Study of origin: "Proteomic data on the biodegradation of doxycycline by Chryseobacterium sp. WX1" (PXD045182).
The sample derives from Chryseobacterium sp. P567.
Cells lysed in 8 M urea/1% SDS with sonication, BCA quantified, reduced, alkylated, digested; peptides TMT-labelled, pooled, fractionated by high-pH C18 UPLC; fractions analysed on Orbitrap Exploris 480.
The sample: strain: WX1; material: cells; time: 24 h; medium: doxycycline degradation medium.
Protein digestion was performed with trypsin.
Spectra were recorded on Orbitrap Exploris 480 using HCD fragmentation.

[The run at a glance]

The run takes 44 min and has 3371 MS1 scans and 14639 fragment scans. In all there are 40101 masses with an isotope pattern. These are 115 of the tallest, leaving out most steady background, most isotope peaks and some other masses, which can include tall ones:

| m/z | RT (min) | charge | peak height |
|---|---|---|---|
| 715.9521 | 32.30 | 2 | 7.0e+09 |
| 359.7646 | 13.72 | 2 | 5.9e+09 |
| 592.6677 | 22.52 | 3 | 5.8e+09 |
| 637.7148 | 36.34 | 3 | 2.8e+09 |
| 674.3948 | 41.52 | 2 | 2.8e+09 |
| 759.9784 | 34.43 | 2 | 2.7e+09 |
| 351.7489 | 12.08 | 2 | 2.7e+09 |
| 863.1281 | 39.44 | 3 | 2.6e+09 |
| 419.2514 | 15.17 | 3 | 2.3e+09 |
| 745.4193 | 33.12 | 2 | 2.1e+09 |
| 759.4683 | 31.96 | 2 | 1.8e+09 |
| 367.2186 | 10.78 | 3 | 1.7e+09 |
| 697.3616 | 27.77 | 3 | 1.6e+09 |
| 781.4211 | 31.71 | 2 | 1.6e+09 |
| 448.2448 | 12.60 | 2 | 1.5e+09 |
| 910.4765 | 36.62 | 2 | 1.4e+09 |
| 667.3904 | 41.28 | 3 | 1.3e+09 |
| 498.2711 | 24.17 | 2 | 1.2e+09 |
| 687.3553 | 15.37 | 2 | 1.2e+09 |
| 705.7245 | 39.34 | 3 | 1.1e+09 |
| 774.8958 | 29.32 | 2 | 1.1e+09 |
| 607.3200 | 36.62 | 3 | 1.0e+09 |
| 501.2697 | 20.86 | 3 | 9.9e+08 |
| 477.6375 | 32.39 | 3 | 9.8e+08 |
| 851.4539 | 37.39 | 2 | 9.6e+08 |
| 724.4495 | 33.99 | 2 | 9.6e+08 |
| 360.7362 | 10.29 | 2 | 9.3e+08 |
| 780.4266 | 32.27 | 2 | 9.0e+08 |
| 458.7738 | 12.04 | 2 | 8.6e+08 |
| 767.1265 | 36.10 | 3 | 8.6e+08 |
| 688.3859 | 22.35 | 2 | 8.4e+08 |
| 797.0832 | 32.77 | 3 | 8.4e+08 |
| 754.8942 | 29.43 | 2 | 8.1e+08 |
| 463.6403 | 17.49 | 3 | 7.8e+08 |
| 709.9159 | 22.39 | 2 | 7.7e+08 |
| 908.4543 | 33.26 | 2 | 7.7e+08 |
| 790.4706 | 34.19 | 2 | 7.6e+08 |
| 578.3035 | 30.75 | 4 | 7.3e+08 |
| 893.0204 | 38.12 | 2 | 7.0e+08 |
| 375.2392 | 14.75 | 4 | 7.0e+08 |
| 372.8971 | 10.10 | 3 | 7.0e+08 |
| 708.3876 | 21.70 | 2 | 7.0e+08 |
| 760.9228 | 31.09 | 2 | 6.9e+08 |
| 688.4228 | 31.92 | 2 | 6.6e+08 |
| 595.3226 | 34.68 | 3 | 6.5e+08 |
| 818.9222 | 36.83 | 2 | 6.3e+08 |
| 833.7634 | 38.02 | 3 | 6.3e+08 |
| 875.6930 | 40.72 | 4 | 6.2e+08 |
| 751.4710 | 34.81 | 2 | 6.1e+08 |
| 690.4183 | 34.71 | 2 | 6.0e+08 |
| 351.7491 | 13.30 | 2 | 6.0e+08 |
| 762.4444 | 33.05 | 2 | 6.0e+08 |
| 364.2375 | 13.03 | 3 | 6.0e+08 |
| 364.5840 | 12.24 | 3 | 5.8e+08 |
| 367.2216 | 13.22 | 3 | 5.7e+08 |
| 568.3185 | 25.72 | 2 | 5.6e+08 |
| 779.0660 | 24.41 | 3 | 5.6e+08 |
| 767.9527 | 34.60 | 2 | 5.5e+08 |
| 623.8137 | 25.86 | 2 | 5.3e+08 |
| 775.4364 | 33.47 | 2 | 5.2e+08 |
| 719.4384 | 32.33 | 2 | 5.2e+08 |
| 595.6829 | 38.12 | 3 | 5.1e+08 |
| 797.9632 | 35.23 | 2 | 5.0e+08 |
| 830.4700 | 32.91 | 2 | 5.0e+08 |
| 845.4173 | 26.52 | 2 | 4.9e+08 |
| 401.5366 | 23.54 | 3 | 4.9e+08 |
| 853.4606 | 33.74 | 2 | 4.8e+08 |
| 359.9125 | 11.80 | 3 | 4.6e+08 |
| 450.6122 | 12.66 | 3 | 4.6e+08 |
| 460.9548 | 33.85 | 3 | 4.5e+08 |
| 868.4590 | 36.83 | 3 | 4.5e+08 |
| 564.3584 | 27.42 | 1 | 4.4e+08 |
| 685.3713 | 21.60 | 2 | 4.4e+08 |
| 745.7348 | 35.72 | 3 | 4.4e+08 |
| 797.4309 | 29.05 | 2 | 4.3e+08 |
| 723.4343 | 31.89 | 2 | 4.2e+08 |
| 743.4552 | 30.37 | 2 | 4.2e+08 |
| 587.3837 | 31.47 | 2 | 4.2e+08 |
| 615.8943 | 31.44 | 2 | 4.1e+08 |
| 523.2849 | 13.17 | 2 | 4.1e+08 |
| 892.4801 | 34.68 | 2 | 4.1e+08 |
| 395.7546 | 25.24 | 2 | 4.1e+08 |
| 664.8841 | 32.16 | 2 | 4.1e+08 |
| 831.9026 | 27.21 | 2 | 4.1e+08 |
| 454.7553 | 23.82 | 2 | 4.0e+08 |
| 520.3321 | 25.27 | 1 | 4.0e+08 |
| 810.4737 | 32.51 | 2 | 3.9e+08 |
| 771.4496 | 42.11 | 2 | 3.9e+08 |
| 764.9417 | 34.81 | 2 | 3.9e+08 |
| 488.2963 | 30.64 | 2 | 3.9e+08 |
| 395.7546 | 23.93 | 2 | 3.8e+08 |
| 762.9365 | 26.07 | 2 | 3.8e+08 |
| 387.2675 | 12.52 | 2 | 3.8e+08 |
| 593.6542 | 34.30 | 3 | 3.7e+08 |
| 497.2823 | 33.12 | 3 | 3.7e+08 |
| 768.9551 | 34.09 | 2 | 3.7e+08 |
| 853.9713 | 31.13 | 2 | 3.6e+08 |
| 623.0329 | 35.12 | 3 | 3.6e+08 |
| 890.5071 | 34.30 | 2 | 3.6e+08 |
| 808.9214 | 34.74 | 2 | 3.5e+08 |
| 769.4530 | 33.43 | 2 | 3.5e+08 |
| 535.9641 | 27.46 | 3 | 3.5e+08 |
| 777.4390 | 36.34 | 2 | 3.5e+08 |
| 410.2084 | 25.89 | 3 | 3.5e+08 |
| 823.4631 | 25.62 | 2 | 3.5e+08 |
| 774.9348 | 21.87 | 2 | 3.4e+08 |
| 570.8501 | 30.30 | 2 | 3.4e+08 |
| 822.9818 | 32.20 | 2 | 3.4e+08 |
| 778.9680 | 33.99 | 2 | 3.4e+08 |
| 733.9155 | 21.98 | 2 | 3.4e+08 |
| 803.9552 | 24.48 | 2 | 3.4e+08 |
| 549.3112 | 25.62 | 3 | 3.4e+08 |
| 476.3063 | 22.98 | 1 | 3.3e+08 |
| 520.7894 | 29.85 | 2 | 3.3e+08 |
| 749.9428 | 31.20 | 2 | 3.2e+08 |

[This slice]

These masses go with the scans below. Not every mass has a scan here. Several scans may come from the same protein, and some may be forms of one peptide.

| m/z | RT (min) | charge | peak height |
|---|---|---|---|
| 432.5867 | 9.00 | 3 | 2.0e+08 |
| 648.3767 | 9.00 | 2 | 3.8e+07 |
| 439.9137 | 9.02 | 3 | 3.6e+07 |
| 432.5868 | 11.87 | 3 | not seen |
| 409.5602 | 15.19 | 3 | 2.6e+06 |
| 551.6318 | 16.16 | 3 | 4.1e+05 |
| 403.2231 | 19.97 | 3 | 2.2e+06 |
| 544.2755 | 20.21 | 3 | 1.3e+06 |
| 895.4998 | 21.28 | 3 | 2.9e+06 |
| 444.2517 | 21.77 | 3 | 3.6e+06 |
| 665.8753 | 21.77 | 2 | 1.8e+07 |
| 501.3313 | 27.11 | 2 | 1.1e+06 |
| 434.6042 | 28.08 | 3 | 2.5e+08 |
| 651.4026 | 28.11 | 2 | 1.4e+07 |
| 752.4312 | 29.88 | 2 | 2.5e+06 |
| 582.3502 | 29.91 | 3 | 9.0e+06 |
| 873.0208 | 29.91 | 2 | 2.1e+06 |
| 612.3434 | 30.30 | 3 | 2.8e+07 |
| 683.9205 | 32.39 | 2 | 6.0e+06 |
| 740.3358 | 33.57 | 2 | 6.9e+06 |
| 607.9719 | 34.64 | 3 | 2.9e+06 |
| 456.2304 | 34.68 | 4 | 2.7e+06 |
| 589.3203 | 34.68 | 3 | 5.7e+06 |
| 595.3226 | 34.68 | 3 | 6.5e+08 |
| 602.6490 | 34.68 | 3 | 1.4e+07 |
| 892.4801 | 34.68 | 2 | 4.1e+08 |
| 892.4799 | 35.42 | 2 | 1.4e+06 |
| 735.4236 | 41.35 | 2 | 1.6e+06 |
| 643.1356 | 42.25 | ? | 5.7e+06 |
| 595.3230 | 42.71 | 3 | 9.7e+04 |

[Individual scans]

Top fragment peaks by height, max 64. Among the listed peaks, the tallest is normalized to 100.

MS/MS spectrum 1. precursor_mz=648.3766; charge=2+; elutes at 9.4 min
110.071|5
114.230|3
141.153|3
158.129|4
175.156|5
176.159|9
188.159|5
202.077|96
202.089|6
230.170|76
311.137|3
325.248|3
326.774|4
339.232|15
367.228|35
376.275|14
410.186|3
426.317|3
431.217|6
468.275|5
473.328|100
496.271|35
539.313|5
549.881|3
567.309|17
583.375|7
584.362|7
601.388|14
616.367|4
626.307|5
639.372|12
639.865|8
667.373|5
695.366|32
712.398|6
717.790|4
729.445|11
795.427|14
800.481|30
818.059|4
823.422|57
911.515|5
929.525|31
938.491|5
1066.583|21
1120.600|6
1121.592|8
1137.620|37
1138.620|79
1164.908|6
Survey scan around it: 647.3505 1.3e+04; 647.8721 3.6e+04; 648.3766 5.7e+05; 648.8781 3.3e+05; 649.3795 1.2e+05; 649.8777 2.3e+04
Likeliest peptide: [TMT6plex]-HEAQQPK[TMT6plex]
Est. probability: 99%
Source protein: Large ribosomal subunit protein uL13 (rplM, A0AAD0YWB1, Chryseobacterium indologenes)
Ion assignments:
473.328  y2
230.170  whole tag
823.422  b5
496.271  b2
367.228  b1
695.366  b4
929.525  y6
800.481  y5
567.309  b3
339.232  a1
601.388  y3
795.427  a5
376.275  y1
639.372  prec-H2O++
729.445  y4
639.865  prec-NH3++
584.362  y3-NH3
583.375  y3-H2O
539.313  a3
110.071  immonium H
911.515  y6-H2O
667.373  a4
468.275  a2

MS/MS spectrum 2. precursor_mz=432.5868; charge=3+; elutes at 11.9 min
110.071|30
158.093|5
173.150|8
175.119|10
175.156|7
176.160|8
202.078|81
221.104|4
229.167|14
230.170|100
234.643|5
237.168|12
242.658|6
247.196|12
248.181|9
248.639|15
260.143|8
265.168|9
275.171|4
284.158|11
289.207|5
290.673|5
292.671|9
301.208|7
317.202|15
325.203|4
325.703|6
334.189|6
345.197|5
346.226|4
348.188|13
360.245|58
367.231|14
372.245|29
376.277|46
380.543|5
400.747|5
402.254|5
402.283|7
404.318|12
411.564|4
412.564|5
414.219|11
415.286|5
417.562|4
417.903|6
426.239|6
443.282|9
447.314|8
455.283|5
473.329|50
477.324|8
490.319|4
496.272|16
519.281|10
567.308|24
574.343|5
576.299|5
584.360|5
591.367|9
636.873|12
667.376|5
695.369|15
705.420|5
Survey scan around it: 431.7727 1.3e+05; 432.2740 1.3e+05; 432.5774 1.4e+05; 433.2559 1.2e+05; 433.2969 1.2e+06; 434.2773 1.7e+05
Same neutral mass as scan 1, in a different charge state, but 2 min later. The peaks in common include scan 1's b1, b2, b3, b4, y1 and y2.
Likeliest peptide: [TMT6plex]-HEAQQPK[TMT6plex]
Est. probability: 95%
Source protein: Large ribosomal subunit protein uL13 (rplM, A0AAD0YWB1, Chryseobacterium indologenes)
Ion assignments:
230.170  whole tag
473.329  y2
376.277  y1
110.071  immonium H
567.308  b3
496.272  b2
248.639  b2++
695.369  b4
367.231  b1
348.188  b4++
237.168  y2++
284.158  b3++
584.360  y3-NH3
400.747  y5++
667.376  a4

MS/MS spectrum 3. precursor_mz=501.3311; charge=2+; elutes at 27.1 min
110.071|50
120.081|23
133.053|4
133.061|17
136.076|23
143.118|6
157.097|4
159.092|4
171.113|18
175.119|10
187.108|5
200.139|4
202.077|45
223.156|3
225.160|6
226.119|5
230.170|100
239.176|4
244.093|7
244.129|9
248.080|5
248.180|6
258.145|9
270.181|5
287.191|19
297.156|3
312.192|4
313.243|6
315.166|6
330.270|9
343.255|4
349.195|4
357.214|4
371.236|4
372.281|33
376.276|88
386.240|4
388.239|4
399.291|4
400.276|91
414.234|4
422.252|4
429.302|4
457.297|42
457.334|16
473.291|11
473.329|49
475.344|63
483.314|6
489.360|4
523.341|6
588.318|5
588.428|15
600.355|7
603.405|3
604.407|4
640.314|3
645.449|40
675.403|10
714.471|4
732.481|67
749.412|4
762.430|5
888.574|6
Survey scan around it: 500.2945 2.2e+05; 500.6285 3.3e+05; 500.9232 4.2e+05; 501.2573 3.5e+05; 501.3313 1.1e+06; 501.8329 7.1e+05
Likeliest peptide: LGVSGLVK[TMT6plex]
Est. probability: 99%
Source protein: YigZ family protein (EU348_14230, A0A411DPP1, Chryseobacterium indologenes)
Ion assignments:
230.170  whole tag
376.276  y1
732.481  y5
475.344  y2
645.449  y4
171.113  b2
457.334  y2-H2O
588.428  y3
258.145  internal SGL
244.129  internal GVS
143.118  a2
888.574  y7
270.181  b3
226.119  internal GVS-H2O
357.214  b4
386.240  a5
414.234  b5
714.471  y5-H2O

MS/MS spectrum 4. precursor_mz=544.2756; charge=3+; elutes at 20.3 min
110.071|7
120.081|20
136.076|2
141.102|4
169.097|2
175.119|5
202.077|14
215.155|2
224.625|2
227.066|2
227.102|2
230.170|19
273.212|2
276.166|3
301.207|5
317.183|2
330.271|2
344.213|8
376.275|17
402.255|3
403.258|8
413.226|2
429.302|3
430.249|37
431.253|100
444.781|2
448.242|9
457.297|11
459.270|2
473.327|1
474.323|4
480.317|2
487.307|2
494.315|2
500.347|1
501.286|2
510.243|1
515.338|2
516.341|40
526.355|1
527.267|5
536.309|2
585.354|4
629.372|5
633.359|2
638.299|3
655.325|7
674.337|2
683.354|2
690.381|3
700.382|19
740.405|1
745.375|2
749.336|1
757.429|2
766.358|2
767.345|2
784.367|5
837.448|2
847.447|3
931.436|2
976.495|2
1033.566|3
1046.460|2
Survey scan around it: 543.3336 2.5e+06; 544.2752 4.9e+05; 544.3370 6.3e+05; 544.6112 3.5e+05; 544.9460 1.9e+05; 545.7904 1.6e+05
Likeliest peptide: [TMT6plex]-NIQDFEQNHTR
Est. probability: 99%
Source protein: Bifunctional chorismate mutase/prephenate dehydratase (AOB46_05495, A0A0N0ZWS3, Chryseobacterium indologenes)
Ion assignments:
120.081  immonium F
700.382  b4
230.170  whole tag
457.297  b2
344.213  b1
655.325  y5
110.071  immonium H
784.367  y6
527.267  y4
175.119  y1
585.354  b3
276.166  y2
429.302  a2
638.299  y5-NH3
847.447  b5
766.358  y6-H2O
413.226  y3
1046.460  y8
683.354  b4-NH3
976.495  b6
767.345  y6-NH3
931.436  y7
510.243  y4-NH3

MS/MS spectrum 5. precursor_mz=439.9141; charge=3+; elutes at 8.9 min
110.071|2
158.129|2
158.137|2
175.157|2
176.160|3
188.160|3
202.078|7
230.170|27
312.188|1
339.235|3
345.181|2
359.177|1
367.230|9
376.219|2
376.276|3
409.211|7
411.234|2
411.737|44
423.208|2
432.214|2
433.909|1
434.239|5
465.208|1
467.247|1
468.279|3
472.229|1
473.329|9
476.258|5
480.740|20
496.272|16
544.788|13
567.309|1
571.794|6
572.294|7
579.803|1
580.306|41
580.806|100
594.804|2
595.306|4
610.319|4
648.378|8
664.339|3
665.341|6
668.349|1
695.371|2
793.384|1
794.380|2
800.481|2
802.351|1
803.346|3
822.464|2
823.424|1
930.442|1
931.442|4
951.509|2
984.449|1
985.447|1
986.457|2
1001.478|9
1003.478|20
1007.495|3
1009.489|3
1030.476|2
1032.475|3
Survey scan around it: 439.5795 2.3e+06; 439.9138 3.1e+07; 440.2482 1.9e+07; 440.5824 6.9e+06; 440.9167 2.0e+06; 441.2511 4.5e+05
Likeliest peptide: unassigned

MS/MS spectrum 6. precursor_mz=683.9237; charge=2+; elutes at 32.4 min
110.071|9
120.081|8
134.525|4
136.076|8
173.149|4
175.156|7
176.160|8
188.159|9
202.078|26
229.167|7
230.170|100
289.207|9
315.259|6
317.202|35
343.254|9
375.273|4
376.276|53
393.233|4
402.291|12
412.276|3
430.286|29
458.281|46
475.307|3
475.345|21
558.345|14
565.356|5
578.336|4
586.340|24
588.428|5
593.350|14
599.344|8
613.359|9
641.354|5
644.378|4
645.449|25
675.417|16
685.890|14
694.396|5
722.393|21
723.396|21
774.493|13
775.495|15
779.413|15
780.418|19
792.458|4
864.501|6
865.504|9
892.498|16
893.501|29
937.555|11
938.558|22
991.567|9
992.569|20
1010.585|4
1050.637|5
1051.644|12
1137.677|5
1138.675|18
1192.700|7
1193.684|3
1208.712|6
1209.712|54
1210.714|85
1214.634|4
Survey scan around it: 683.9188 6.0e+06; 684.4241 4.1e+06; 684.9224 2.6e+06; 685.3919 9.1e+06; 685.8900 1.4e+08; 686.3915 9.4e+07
Likeliest peptide: [TMT6plex]-SLYEGLVK[TMT6plex]
Est. probability: 99%
Source protein: Alpha/beta hydrolase (EU348_20090, A0A411DSJ0, Chryseobacterium indologenes)
Ion assignments:
230.170  whole tag
376.276  y1
317.202  b1
430.286  b2
645.449  y4
722.393  b4
475.345  y2
892.498  b6
779.413  b5
593.350  b3
774.493  y5
402.291  a2
937.555  y6
289.207  a1
991.567  b7
136.076  immonium Y
864.501  a6
565.356  a3
588.428  y3
1050.637  y7
694.396  a4
412.276  b2-H2O

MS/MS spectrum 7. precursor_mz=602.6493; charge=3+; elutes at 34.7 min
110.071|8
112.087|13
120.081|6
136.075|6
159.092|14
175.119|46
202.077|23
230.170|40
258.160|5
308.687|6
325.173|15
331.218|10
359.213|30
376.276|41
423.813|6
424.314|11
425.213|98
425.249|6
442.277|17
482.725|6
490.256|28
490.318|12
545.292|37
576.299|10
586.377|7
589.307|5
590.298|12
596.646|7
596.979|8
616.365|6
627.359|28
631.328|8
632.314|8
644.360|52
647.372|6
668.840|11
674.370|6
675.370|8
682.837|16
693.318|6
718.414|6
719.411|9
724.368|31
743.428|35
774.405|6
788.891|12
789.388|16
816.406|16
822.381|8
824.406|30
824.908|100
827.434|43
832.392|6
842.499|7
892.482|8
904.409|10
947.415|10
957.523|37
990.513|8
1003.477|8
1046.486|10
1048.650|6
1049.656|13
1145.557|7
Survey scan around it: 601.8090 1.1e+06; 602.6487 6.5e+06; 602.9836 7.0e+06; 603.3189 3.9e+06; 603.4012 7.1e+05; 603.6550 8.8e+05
Likeliest peptide: [TMT6plex]-EWVVVDAEGQPLGR + a sodium ion in place of a proton (+21.982 Da) (site open)
Est. probability: 90%
Source protein: Large ribosomal subunit protein uL13 (rplM, A0AAD0YWB1, Chryseobacterium indologenes)
Ion assignments:
425.213  y8++
644.360  b3
175.119  y1
230.170  whole tag
957.523  b6
545.292  b2
743.428  b4
724.368  y13++
359.213  b1
627.359  y6
442.277  y4
159.092  immonium W
112.087  immonium R-NH3
331.218  a1
1046.486  y10-NH3
947.415  y9-NH3
596.979  prec-NH3+++
631.328  y12++
596.646  prec-H2O+++
842.499  b5
1145.557  y11-NH3
425.249  y4-NH3
616.365  a3
482.725  y9++
832.392  y8-NH3

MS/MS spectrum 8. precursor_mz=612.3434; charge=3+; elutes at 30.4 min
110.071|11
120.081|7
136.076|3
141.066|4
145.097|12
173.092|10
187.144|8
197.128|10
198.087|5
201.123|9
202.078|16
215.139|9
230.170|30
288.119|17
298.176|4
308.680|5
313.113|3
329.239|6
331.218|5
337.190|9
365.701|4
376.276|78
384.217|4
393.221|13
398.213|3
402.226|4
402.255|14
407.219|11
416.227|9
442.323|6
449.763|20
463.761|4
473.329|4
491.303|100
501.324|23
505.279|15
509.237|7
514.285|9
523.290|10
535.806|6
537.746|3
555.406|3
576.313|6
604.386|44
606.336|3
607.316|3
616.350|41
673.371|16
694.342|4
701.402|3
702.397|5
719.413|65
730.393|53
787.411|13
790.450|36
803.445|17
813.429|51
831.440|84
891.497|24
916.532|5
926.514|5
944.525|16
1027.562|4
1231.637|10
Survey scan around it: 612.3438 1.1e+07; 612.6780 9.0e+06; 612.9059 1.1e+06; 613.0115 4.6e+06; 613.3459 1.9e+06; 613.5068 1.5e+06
Likeliest peptide: [TMT6plex]-TAVN[Deamidated]GGTLTADIDK[TMT6plex]
Est. probability: 99%
Source protein: Dipeptidyl-peptidase (EU348_11795, A0A411DN70, Chryseobacterium indologenes)
Ion assignments:
491.303  y2
831.440  b7
376.276  y1
719.413  y4
730.393  b6
813.429  b7-H2O
604.386  y3
616.350  b4
790.450  y5
230.170  whole tag
891.497  y6
501.324  b3
803.445  a7
288.119  internal TAD
673.371  b5
944.525  b8
402.255  b2
145.097  internal TA-CO
173.092  internal TA
197.128  internal TL-H2O
1231.637  b11
215.139  internal TL
187.144  internal TL-CO
702.397  a6
331.218  b1
916.532  a8
926.514  b8-H2O
1027.562  b9-H2O
473.329  a3
701.402  y4-H2O
606.336  prec-H2O+++

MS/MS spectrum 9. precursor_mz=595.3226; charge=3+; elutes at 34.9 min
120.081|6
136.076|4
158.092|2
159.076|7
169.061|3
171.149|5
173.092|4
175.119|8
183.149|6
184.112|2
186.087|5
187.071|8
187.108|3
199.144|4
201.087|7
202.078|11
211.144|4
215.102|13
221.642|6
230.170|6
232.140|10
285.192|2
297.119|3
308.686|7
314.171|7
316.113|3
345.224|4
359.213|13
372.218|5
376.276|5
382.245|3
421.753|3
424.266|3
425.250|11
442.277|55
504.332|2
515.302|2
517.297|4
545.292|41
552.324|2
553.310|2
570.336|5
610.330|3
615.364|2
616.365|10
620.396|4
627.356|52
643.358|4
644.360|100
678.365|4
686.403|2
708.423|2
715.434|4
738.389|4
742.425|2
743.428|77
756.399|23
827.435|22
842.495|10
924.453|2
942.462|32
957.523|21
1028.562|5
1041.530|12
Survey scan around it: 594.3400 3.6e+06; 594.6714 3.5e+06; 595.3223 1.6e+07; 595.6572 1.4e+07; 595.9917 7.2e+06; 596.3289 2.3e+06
Against scan 7, the neutral mass is about 21.98 Da lighter. The peaks in common include scan 7's b2, b3, b4, b5, b6, y1, y4 and y6.
Likeliest peptide: [TMT6plex]-EWVVVDAEGQPLGR
Est. probability: 99%
Source protein: Large ribosomal subunit protein uL13 (rplM, A0AAD0YWB1, Chryseobacterium indologenes)
Ion assignments:
644.360  b3
743.428  b4
442.277  y4
627.356  y6
545.292  b2
942.462  y9
756.399  y7
827.435  y8
957.523  b6
359.213  b1
215.102  internal VD
1041.530  y10
425.250  y4-NH3
616.365  a3
232.140  y2
842.495  b5
187.071  internal DA
175.119  y1
201.087  internal AE
159.076  internal DA-CO
314.171  internal VVD
221.642  y4++
230.170  whole tag
183.149  internal PL-CO
186.087  internal GQ
570.336  y5
171.149  internal VV-CO
1028.562  b7
345.224  y3
517.297  a2
211.144  internal PL
715.434  a4
173.092  internal AE-CO
738.389  y7-H2O
199.144  internal VV
316.113  internal DAE
610.330  y6-NH3
187.108  internal VD-CO
424.266  y4-H2O
924.453  y9-H2O
158.092  y1-NH3
553.310  y5-NH3

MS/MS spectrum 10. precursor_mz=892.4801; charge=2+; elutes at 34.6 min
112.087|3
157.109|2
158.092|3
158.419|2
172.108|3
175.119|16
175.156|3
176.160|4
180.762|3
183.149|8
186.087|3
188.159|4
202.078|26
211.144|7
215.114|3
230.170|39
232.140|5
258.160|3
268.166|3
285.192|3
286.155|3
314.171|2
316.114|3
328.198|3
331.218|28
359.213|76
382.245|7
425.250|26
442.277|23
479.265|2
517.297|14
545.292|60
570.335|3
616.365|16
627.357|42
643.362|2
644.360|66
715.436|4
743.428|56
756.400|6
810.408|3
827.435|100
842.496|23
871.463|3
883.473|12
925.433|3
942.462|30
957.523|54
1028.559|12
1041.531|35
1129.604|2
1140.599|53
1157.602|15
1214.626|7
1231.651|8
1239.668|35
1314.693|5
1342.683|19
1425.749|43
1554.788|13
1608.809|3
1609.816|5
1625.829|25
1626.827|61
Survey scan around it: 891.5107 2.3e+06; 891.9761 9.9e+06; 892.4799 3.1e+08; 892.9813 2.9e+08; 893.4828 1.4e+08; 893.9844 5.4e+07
Same neutral mass as scan 9, at another charge and at about the same time. The peaks in common include that scan's y2, y4, y5, y6, y7, y8, y9 and y10.
Likeliest peptide: [TMT6plex]-EWVVVDAEGQPLGR
Est. probability: 99%
Source protein: Large ribosomal subunit protein uL13 (rplM, A0AAD0YWB1, Chryseobacterium indologenes)
Ion assignments:
827.435  y8
359.213  b1
644.360  b3
545.292  b2
743.428  b4
957.523  b6
1140.599  y11
1425.749  y13
627.357  y6
230.170  whole tag
1239.668  y12
1041.531  y10
942.462  y9
331.218  a1
425.250  y4-NH3
442.277  y4
842.496  b5
1342.683  b10
175.119  y1
616.365  a3
1157.602  b8
517.297  a2
1028.559  b7
883.473  prec-H2O++
183.149  internal PL-CO
1214.626  b9
211.144  internal PL
756.400  y7
232.140  y2
1314.693  a10
715.436  a4
215.114  y2-NH3
268.166  internal PLG
570.335  y5
112.087  immonium R-NH3
158.092  y1-NH3
925.433  y9-NH3
286.155  internal WV
186.087  internal GQ
328.198  y3-NH3
316.114  internal DAE
258.160  internal WV-CO
810.408  y8-NH3
1129.604  a8
157.109  y1-H2O
314.171  internal VVD

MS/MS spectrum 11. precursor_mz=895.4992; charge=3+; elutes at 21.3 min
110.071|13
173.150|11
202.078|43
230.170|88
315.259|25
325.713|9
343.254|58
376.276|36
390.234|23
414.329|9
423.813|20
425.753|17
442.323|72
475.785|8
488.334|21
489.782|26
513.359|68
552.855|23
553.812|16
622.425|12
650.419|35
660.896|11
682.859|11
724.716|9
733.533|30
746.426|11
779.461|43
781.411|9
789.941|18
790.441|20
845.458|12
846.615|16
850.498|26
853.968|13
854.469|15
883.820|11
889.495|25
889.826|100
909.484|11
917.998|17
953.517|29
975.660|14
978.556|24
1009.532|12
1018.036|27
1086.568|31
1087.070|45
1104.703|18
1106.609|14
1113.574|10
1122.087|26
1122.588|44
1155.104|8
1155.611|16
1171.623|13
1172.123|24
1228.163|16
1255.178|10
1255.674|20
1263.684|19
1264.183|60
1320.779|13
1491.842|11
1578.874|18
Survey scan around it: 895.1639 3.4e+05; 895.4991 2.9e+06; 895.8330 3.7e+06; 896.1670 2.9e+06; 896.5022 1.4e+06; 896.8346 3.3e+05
Likeliest peptide: [TMT6plex]-LVAHEAQQSGNSEEEIK[TMT6plex]K[TMT6plex]
Est. probability: 99%
Source protein: SDR family oxidoreductase (EU348_11450, A0A411DN09, Chryseobacterium indologenes)
Ion assignments:
889.826  prec-NH3+++
230.170  whole tag
442.323  b2
513.359  b3
343.254  b1
1087.070  y15++ M+1
1122.588  y16++ M+1
779.461  b5
376.276  y1
650.419  b4
1086.568  y15++
733.533  y2
953.517  y13++
1018.036  y14++
1122.087  y16++
489.782  b7++
850.498  b6
889.495  prec-H2O+++
315.259  a1
978.556  b7
1172.123  y17++ M+1
390.234  b5++
552.855  y5++
488.334  y4++
790.441  y10++ M+1
423.813  y3++
789.941  y10++
1578.874  y10
1104.703  y5
917.998  y12++
425.753  b6++
553.812  b8++
846.615  y3
1155.611  b17++ M+1
854.469  y11++ M+1
975.660  y4
1106.609  b8
110.071  immonium H
853.968  y11++
1320.779  y7
1171.623  y17++
622.425  a4
1009.532  y14-NH3++
845.458  y11-NH3++
746.426  y9++
1491.842  y9
660.896  y7++
682.859  b11++
909.484  y12-NH3++
1113.574  y16-NH3++
724.716  y15+++
414.329  a2
325.713  b4++
781.411  y17+++
1155.104  b17++

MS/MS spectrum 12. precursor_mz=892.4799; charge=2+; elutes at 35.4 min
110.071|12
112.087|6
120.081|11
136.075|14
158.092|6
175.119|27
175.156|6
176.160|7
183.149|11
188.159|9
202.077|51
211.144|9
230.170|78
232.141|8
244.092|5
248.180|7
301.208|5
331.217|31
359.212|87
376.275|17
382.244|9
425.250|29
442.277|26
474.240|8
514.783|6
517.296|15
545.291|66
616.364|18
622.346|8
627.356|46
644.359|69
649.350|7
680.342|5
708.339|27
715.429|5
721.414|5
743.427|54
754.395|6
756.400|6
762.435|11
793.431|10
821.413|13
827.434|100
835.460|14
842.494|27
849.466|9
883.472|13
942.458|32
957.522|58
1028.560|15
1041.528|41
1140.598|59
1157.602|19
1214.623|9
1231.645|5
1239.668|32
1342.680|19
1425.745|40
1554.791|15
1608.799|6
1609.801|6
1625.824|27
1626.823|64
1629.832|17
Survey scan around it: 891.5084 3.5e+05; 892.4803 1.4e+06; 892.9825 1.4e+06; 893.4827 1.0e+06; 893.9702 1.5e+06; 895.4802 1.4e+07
Same precursor as scan 10. The peaks in common include that scan's y6, y7, y8, y9, y10, y11, y12 and y13.
Likeliest peptide: [TMT6plex]-EWVVVDAEGQPLGR
Est. probability: 99%
Source protein: Large ribosomal subunit protein uL13 (rplM, A0AAD0YWB1, Chryseobacterium indologenes)
Ion assignments:
827.434  y8
359.212  b1
230.170  whole tag
644.359  b3
545.291  b2
1140.598  y11
957.522  b6
743.427  b4
627.356  y6
1041.528  y10
1425.745  y13
942.458  y9
1239.668  y12
331.217  a1
425.250  y4-NH3
175.119  y1
842.494  b5
442.277  y4
1157.602  b8
1342.680  b10
616.364  a3
517.296  a2
1028.560  b7
883.472  prec-H2O++
183.149  internal PL-CO
211.144  internal PL
1214.623  b9
232.141  y2
756.400  y7
158.092  y1-NH3
112.087  immonium R-NH3
715.429  a4

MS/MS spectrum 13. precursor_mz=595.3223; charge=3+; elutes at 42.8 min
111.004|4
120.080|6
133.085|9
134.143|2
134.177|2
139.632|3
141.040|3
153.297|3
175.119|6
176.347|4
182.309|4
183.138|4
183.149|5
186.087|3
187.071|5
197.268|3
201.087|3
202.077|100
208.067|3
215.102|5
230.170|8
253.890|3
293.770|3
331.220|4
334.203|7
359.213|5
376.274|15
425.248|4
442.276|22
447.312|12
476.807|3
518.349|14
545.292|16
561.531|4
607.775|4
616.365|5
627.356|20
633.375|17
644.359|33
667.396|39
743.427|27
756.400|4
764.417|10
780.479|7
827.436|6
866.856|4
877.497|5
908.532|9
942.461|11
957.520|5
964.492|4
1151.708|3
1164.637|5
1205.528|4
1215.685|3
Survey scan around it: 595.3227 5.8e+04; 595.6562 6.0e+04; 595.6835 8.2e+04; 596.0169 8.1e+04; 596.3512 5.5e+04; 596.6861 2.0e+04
Same neutral mass as scan 12, in a different charge state, but 7 min later. The peaks in common include scan 12's b4, b6, y1, y4, y6, y7, y8 and y9.
Likeliest peptide: [TMT6plex]-EWVVVDAEGQPLGR
Est. probability: 99%
Source protein: Large ribosomal subunit protein uL13 (rplM, A0AAD0YWB1, Chryseobacterium indologenes)
Ion assignments:
644.359  b3
743.427  b4
442.276  y4
627.356  y6
545.292  b2
942.461  y9
230.170  whole tag
827.436  y8
175.119  y1
616.365  a3
359.213  b1
957.520  b6
756.400  y7
425.248  y4-NH3
331.220  a1

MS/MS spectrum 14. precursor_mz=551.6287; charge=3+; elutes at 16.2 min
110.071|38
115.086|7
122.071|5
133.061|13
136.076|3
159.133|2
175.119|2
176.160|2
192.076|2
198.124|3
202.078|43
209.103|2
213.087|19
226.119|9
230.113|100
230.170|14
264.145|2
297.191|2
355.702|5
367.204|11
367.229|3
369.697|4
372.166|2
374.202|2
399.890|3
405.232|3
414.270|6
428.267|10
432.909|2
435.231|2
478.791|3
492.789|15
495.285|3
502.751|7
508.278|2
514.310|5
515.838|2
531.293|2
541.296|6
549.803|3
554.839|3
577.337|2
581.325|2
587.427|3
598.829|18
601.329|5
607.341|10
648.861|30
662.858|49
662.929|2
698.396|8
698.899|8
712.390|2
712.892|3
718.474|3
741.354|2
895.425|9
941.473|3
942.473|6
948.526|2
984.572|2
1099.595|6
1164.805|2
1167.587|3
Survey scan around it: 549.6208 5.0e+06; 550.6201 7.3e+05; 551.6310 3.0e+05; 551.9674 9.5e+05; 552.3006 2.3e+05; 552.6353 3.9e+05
Likeliest peptide: [TMT6plex]-K[TMT6plex]MHEDPQVPN
Est. probability: 90%
Source protein: Methionine aminopeptidase (map, A0A1Z3VZG4, Chryseobacterium indologenes)
Ion assignments:
230.113  y2
662.858  b7++
110.071  immonium H
213.087  y2-NH3
598.829  b6++
492.789  b4++
230.170  whole tag
133.061  y1
428.267  b3++
226.119  internal PQ
1099.595  b5
541.296  b5-H2O++
712.892  b8++ M+1
587.427  b1
718.474  b2
198.124  internal PQ-CO
712.390  b8++
984.572  b4

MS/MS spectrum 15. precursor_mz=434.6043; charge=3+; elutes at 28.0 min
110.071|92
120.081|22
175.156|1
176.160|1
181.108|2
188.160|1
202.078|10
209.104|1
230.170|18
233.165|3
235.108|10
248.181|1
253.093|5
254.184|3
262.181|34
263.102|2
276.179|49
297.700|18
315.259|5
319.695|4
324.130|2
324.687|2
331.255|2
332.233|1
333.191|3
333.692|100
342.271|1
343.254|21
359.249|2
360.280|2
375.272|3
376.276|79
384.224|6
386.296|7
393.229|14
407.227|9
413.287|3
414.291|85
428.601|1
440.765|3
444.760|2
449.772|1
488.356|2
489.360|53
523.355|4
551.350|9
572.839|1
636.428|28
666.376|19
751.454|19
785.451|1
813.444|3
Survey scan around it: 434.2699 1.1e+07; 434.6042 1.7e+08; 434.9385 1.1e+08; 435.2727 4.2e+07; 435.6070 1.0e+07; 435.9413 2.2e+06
Likeliest peptide: [TMT6plex]-LAHDFIK[TMT6plex]
Est. probability: 99%
Source protein: Methionine aminopeptidase (map, A0A1Z3VZG4, Chryseobacterium indologenes)
Ion assignments:
333.692  b4++
110.071  immonium H
414.291  b2
376.276  y1
489.360  y2
276.179  b3++
636.428  y3
120.081  immonium F
343.254  b1
666.376  b4
751.454  y4
230.170  whole tag
235.108  internal DF-CO
551.350  b3
407.227  b5++
386.296  a2
315.259  a1
253.093  internal HD
523.355  a3
813.444  b5
263.102  internal DF
324.687  b4-H2O++
359.249  y1-NH3
444.760  y5++
324.130  internal AHD
181.108  internal AH-CO
785.451  a5
209.104  internal AH
428.601  prec-H2O+++

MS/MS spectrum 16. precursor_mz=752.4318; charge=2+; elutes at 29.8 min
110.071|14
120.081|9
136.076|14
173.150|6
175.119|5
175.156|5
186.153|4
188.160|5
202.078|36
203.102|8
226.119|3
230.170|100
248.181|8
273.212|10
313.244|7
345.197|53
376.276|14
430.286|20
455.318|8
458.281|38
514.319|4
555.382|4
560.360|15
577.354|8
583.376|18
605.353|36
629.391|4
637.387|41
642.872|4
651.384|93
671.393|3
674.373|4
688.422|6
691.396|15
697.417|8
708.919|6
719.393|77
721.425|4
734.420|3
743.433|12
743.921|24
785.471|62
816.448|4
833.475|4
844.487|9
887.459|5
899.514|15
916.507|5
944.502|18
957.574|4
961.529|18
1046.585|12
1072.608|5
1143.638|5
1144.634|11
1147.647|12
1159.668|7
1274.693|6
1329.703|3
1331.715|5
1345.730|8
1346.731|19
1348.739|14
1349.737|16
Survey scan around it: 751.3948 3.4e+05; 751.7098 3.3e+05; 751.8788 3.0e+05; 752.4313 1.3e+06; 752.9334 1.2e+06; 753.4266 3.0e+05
Likeliest peptide: [TMT6plex]-DIFNPQK[TMT6plex]PS
Est. probability: 99%
Source protein: Dipeptidyl-peptidase (EU348_11795, A0A411DN70, Chryseobacterium indologenes)
Ion assignments:
230.170  whole tag
651.384  b7++
719.393  b4
785.471  y5
345.197  b1
458.281  b2
605.353  b3
743.921  prec-NH3++
430.286  a2
583.376  internal PQK[TMT6plex]
944.502  b6
899.514  y6
560.360  y3
691.396  b8-NH3++
743.433  prec-H2O++
1046.585  y7
120.081  immonium F
203.102  y2
455.318  internal K[TMT6plex]P
577.354  a3
697.417  internal NPQK[TMT6plex]
1159.668  y8
688.422  y4
916.507  a6
816.448  b5
642.872  b7-NH3++
226.119  internal PQ
671.393  y4-NH3

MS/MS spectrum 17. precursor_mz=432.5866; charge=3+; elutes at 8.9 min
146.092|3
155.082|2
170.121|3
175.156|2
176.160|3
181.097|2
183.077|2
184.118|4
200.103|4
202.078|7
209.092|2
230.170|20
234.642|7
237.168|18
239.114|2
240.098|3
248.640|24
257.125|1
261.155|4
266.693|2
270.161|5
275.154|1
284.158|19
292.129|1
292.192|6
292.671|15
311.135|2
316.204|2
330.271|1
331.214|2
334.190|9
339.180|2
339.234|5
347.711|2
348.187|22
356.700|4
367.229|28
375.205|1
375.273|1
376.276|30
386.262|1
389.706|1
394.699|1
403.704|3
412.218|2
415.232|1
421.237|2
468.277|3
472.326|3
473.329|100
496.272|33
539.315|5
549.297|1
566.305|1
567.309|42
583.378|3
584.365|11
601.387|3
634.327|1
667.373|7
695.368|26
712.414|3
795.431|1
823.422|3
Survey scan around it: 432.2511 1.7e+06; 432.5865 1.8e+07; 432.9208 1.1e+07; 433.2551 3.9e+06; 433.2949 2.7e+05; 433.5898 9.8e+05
The same precursor as scan 2, but 3 min earlier. The peaks in common include scan 2's b2++, b3, b3++, b4, b4++, y1, y2 and y2++.
Likeliest peptide: [TMT6plex]-HEAQQPK[TMT6plex]
Est. probability: 98%
Source protein: Large ribosomal subunit protein uL13 (rplM, A0AAD0YWB1, Chryseobacterium indologenes)
Ion assignments:
473.329  y2
567.309  b3
496.272  b2
376.276  y1
367.229  b1
695.368  b4
248.640  b2++
348.187  b4++
230.170  whole tag
284.158  b3++
237.168  y2++
584.365  y3-NH3
667.373  a4
339.234  a1
539.315  a3
200.103  internal AQ
184.118  b1++
468.277  a2
712.414  y4-NH3
583.378  y3-H2O
823.422  b5
601.387  y3
403.704  b5-NH3++
412.218  b5++
339.180  b4-H2O++
795.431  a5
549.297  b3-H2O
275.154  b3-H2O++
257.125  internal QQ

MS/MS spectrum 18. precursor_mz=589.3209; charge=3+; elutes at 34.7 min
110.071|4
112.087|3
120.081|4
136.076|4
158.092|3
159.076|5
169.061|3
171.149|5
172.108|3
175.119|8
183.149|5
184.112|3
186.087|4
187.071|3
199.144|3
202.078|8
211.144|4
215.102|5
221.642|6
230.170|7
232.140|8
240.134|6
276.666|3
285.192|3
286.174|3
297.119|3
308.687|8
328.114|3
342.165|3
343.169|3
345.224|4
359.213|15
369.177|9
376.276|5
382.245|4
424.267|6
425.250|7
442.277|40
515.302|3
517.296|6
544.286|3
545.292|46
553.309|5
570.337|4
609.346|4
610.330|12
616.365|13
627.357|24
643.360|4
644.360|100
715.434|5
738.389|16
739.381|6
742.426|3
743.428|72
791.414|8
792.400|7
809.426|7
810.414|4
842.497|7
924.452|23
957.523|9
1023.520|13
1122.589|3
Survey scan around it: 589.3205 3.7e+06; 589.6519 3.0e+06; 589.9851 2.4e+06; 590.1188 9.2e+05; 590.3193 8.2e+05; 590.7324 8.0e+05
Relative to scan 13, the neutral mass is about 18.00 Da lighter. Recurring here: scan 13's b1, b2, b3, b4, b6, y1, y4 and y6. Moved by the same mass: scan 13's y7 to 738.389, y8 to 809.426, y9 to 924.452.
Likeliest peptide: [TMT6plex]-EWVVVDAE[Dehydrated]GQPLGR
Est. probability: 90%
Source protein: Large ribosomal subunit protein uL13 (rplM, A0AAD0YWB1, Chryseobacterium indologenes)
Ion assignments:
644.360  b3
743.428  b4
545.292  b2
442.277  y4
627.357  y6
924.452  y9
738.389  y7
359.213  b1
616.365  a3
1023.520  y10
610.330  y6-NH3
957.523  b6
175.119  y1
232.140  y2
791.414  y8-H2O
809.426  y8
425.250  y4-NH3
230.170  whole tag
842.497  b5
792.400  y8-NH3
424.267  y4-H2O
221.642  y4++
517.296  a2
183.149  internal PL-CO
553.309  y5-NH3
215.102  internal VD
159.076  internal DA-CO
715.434  a4
171.149  internal VV-CO
345.224  y3
211.144  internal PL
570.337  y5
186.087  internal GQ
112.087  immonium R-NH3
187.071  internal DA
199.144  internal VV
169.061  internal E[Dehydrated]G
297.119  internal E[Dehydrated]GQ
158.092  y1-NH3
1122.589  y11

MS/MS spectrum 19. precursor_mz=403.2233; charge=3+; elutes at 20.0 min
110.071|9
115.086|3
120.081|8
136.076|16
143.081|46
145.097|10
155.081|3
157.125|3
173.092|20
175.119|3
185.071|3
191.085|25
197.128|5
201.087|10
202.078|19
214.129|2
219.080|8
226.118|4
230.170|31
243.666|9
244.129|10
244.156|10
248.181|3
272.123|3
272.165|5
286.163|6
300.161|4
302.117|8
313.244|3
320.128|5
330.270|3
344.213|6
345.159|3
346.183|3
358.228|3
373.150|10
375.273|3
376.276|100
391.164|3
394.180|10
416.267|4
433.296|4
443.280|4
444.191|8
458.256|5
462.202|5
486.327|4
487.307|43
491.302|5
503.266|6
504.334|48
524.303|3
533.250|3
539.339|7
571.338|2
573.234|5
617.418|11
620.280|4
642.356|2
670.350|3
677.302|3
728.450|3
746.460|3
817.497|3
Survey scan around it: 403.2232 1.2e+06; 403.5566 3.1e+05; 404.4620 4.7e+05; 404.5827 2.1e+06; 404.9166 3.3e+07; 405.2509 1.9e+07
Likeliest peptide: SMTAAELQK[TMT6plex]
Est. probability: 99%
Source protein: Large ribosomal subunit protein uL13 (rplM, A0AAD0YWB1, Chryseobacterium indologenes)
Ion assignments:
376.276  y1
504.334  y2
143.081  internal AA
487.307  y2-NH3
230.170  whole tag
191.085  a2
173.092  internal TA
617.418  y3
244.129  internal TAA
145.097  internal TA-CO
244.156  y2-NH3++
201.087  internal AE
373.150  b4-H2O
444.191  b5-H2O
219.080  b2
302.117  b3-H2O
320.128  b3
573.234  b6-H2O
462.202  b5
486.327  y2-H2O
226.118  internal TAA-H2O
391.164  b4
728.450  y4-H2O
272.123  internal AAE
155.081  internal TA-H2O
115.086  internal AA-CO
817.497  y5
746.460  y4

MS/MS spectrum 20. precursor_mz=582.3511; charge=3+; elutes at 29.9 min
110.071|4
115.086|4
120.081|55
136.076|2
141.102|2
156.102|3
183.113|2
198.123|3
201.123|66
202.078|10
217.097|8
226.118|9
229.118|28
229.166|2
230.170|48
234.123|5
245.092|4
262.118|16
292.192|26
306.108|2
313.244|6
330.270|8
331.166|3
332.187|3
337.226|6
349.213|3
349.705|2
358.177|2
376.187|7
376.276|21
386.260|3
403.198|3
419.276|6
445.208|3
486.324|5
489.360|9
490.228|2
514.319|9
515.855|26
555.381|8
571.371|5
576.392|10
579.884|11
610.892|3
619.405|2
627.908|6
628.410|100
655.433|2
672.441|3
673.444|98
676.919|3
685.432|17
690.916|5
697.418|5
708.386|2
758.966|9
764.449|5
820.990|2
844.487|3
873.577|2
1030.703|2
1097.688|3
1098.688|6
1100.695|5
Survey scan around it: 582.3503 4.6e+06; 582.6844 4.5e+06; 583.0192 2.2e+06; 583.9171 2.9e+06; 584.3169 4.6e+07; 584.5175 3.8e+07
Likeliest peptide: DIFNPQK[TMT6plex]PSIK[TMT6plex]
Est. probability: 99%
Source protein: Dipeptidyl-peptidase (EU348_11795, A0A411DN70, Chryseobacterium indologenes)
Ion assignments:
628.410  y7++
673.444  y4
201.123  a2
120.081  immonium F
230.170  whole tag
229.118  b2
515.855  y5++
376.276  y1
685.432  y8++
262.118  internal FN
579.884  y6++
576.392  y3
226.118  internal PQ
489.360  y2
758.966  y9++
376.187  b3
337.226  y4++
697.418  internal NPQK[TMT6plex]
571.371  y6-NH3++
234.123  internal FN-CO
486.324  internal QK[TMT6plex]
198.123  internal PQ-CO
676.919  y8-NH3++
655.433  y4-H2O
358.177  b3-H2O
1030.703  y5
619.405  y7-H2O++
490.228  b4

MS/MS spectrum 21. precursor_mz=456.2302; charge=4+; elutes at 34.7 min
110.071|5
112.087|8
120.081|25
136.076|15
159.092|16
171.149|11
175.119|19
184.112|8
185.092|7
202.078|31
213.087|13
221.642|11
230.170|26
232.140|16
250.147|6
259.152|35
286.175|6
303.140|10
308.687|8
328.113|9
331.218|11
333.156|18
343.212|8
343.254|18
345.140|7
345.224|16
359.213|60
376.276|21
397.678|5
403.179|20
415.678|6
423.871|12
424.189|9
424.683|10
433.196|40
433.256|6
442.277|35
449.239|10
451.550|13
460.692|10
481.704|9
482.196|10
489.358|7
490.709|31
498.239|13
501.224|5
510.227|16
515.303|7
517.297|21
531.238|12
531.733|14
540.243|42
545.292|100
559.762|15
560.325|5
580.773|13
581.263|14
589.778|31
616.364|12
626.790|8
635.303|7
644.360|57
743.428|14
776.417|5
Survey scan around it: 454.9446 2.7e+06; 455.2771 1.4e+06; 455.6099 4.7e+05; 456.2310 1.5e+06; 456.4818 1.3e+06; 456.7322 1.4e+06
Against scan 9, this peptide measures about 37.95 Da heavier. Shared peaks include scan 9's b2, b3, b4, y1, y2, y3, y4 and y4++.
Likeliest peptide: [TMT6plex]-EWVVVDAEGQPLGR + a calcium ion in place of two protons (+37.947 Da) (site open)
Est. probability: 90%
Source protein: Large ribosomal subunit protein uL13 (rplM, A0AAD0YWB1, Chryseobacterium indologenes)
Ion assignments:
545.292  b2
359.213  b1
644.360  b3
540.243  y10++
433.196  y8++
442.277  y4
589.778  y11++
490.709  y9++
230.170  whole tag
517.297  a2
175.119  y1
159.092  immonium W
345.224  y3
232.140  y2
581.263  y11-NH3++
743.428  b4
531.733  y10-NH3++
580.773  y11-H2O++
531.238  y10-H2O++
616.364  a3
331.218  a1
221.642  y4++
482.196  y9-NH3++
424.683  y8-NH3++
424.189  y8-H2O++
481.704  y9-H2O++
112.087  immonium R-NH3
397.678  y7++

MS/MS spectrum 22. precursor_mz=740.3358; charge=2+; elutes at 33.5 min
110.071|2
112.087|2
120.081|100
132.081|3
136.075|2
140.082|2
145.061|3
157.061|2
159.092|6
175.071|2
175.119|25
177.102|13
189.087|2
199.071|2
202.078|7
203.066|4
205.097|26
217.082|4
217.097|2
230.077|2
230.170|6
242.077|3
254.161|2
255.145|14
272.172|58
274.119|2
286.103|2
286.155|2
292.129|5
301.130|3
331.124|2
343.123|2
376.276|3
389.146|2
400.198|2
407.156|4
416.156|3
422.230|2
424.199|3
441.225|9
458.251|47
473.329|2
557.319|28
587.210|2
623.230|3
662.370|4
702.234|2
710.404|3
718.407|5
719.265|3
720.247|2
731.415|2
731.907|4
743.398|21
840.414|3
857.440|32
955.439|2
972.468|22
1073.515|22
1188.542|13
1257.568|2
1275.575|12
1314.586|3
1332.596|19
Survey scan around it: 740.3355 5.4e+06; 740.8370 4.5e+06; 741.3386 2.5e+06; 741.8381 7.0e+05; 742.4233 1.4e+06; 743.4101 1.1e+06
Likeliest peptide: FGSDTDNWVWPR
Est. probability: 99%
Source protein: Dipeptidyl-peptidase (EU348_11795, A0A411DN70, Chryseobacterium indologenes)
Ion assignments:
120.081  immonium F
272.172  y2
458.251  y3
857.440  y6
557.319  y4
205.097  b2
175.119  y1
972.468  y7
1073.515  y8
743.398  y5
1332.596  y11
255.145  y2-NH3
177.102  a2
1188.542  y9
1275.575  y10
441.225  y3-NH3
159.092  immonium W
292.129  b3
203.066  internal SD
217.082  internal DT
407.156  b4
623.230  b6
145.061  internal GS
840.414  y6-NH3
416.156  internal DNW
301.130  internal NW
1314.586  y11-H2O
719.265  b7-H2O
199.071  internal DT-H2O
400.198  internal NWV
274.119  b3-H2O
389.146  b4-H2O
286.155  internal WV
112.087  immonium R-NH3
720.247  b7-NH3
331.124  internal TDN
189.087  internal DT-CO
1257.568  y10-H2O
230.077  internal DN
955.439  y7-NH3
254.161  y2-H2O
175.071  internal SD-CO

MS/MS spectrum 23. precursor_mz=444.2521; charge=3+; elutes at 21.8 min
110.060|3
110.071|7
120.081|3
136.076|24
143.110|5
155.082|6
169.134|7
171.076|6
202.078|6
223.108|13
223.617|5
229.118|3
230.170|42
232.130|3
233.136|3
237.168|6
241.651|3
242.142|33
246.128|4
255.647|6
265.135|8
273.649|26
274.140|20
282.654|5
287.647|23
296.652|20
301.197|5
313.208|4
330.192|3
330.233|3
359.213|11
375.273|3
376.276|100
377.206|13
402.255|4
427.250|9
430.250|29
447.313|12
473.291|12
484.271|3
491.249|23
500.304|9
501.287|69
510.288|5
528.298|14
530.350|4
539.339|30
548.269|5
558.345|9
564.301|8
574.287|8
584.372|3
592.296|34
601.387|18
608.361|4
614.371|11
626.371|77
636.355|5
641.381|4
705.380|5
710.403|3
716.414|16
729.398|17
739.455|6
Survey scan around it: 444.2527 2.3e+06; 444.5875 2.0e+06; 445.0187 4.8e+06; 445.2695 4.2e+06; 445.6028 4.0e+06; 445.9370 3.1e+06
Likeliest peptide: [TMT6plex]-M[Oxidation]NTLSYK[TMT6plex]
Est. probability: 99%
Source protein: Large ribosomal subunit protein uL13 (rplM, A0AAD0YWB1, Chryseobacterium indologenes)
Ion assignments:
376.276  y1
626.371  y3
230.170  whole tag
592.296  b3
539.339  y2
136.076  immonium Y
491.249  b2
528.298  b3-CH4SO
377.206  b1
427.250  b2-CH4SO
574.287  b3-H2O
564.301  a3
739.455  y4
705.380  b4
608.361  y3-H2O
641.381  b4-CH4SO

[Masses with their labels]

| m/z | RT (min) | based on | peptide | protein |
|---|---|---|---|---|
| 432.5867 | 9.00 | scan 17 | [TMT6plex]-HEAQQPK[TMT6plex] | rplM |
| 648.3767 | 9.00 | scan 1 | [TMT6plex]-HEAQQPK[TMT6plex] | rplM |
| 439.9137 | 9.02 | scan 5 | unlabelled | - |
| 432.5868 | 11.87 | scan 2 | [TMT6plex]-HEAQQPK[TMT6plex] | rplM |
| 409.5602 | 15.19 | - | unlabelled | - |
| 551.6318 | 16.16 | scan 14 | [TMT6plex]-K[TMT6plex]MHEDPQVPN | map |
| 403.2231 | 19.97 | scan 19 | SMTAAELQK[TMT6plex] | rplM |
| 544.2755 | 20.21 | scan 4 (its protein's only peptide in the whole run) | [TMT6plex]-NIQDFEQNHTR | Bifunctional chorismate mutase/prephenate dehydratase (A0A0N0ZWS3) (rests on one peptide) |
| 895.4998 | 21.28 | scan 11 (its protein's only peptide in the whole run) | [TMT6plex]-LVAHEAQQSGNSEEEIK[TMT6plex]K[TMT6plex] | SDR family oxidoreductase (A0A411DN09) (rests on one peptide) |
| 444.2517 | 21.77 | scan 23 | [TMT6plex]-M[Oxidation]NTLSYK[TMT6plex] | rplM |
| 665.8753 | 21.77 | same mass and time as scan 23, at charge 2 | [TMT6plex]-M[Oxidation]NTLSYK[TMT6plex] | rplM |
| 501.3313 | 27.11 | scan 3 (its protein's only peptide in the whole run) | LGVSGLVK[TMT6plex] | YigZ family protein (A0A411DPP1) (rests on one peptide) |
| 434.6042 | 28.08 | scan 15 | [TMT6plex]-LAHDFIK[TMT6plex] | map |
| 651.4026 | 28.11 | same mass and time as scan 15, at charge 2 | [TMT6plex]-LAHDFIK[TMT6plex] | map |
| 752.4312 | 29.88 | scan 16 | [TMT6plex]-DIFNPQK[TMT6plex]PS | Dipeptidyl-peptidase (A0A411DN70) |
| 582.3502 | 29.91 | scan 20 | DIFNPQK[TMT6plex]PSIK[TMT6plex] | Dipeptidyl-peptidase (A0A411DN70) |
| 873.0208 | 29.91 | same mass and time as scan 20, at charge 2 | DIFNPQK[TMT6plex]PSIK[TMT6plex] | Dipeptidyl-peptidase (A0A411DN70) |
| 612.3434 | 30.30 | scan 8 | [TMT6plex]-TAVN[Deamidated]GGTLTADIDK[TMT6plex] | Dipeptidyl-peptidase (A0A411DN70) |
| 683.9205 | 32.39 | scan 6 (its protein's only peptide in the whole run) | [TMT6plex]-SLYEGLVK[TMT6plex] | Alpha/beta hydrolase (A0A411DSJ0) (rests on one peptide) |
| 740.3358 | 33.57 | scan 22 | FGSDTDNWVWPR | Dipeptidyl-peptidase (A0A411DN70) |
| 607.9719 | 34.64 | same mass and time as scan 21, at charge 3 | [TMT6plex]-EWVVVDAEGQPLGR and a calcium ion in place of two protons (+37.947 Da), position not fixed by the fragments | rplM |
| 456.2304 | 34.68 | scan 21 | [TMT6plex]-EWVVVDAEGQPLGR + a calcium ion in place of two protons (+37.947 Da) (site open) | rplM |
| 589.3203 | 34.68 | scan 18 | [TMT6plex]-EWVVVDAE[Dehydrated]GQPLGR | rplM |
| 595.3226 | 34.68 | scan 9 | [TMT6plex]-EWVVVDAEGQPLGR | rplM |
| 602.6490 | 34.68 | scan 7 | [TMT6plex]-EWVVVDAEGQPLGR and a sodium ion in place of a proton (+21.982 Da), position not fixed by the fragments | rplM |
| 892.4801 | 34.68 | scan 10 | [TMT6plex]-EWVVVDAEGQPLGR | rplM |
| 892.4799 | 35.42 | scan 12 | [TMT6plex]-EWVVVDAEGQPLGR | rplM |
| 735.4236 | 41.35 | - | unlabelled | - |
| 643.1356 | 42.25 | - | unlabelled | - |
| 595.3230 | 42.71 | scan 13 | [TMT6plex]-EWVVVDAEGQPLGR | rplM |

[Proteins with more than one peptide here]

- Scans 1, 2, 7, 9, 10, 12, 13, 17, 18, 19, 21 and 23: 4 peptides of Large ribosomal subunit protein uL13 (rplM, A0AAD0YWB1, Chryseobacterium indologenes). These scans cover residues 1-7, 19-32, 91-99 and 137-143 of its 151 residues.
- Scans 8, 16, 20 and 22: 4 peptides of Dipeptidyl-peptidase (EU348_11795, A0A411DN70, Chryseobacterium indologenes). These scans cover residues 47-57, 203-214 and 485-498 of its 712 residues.
- Scans 14 and 15: 2 peptides of Methionine aminopeptidase (map, A0A1Z3VZG4, Chryseobacterium indologenes). These scans cover residues 43-49 and 173-182 of its 269 residues.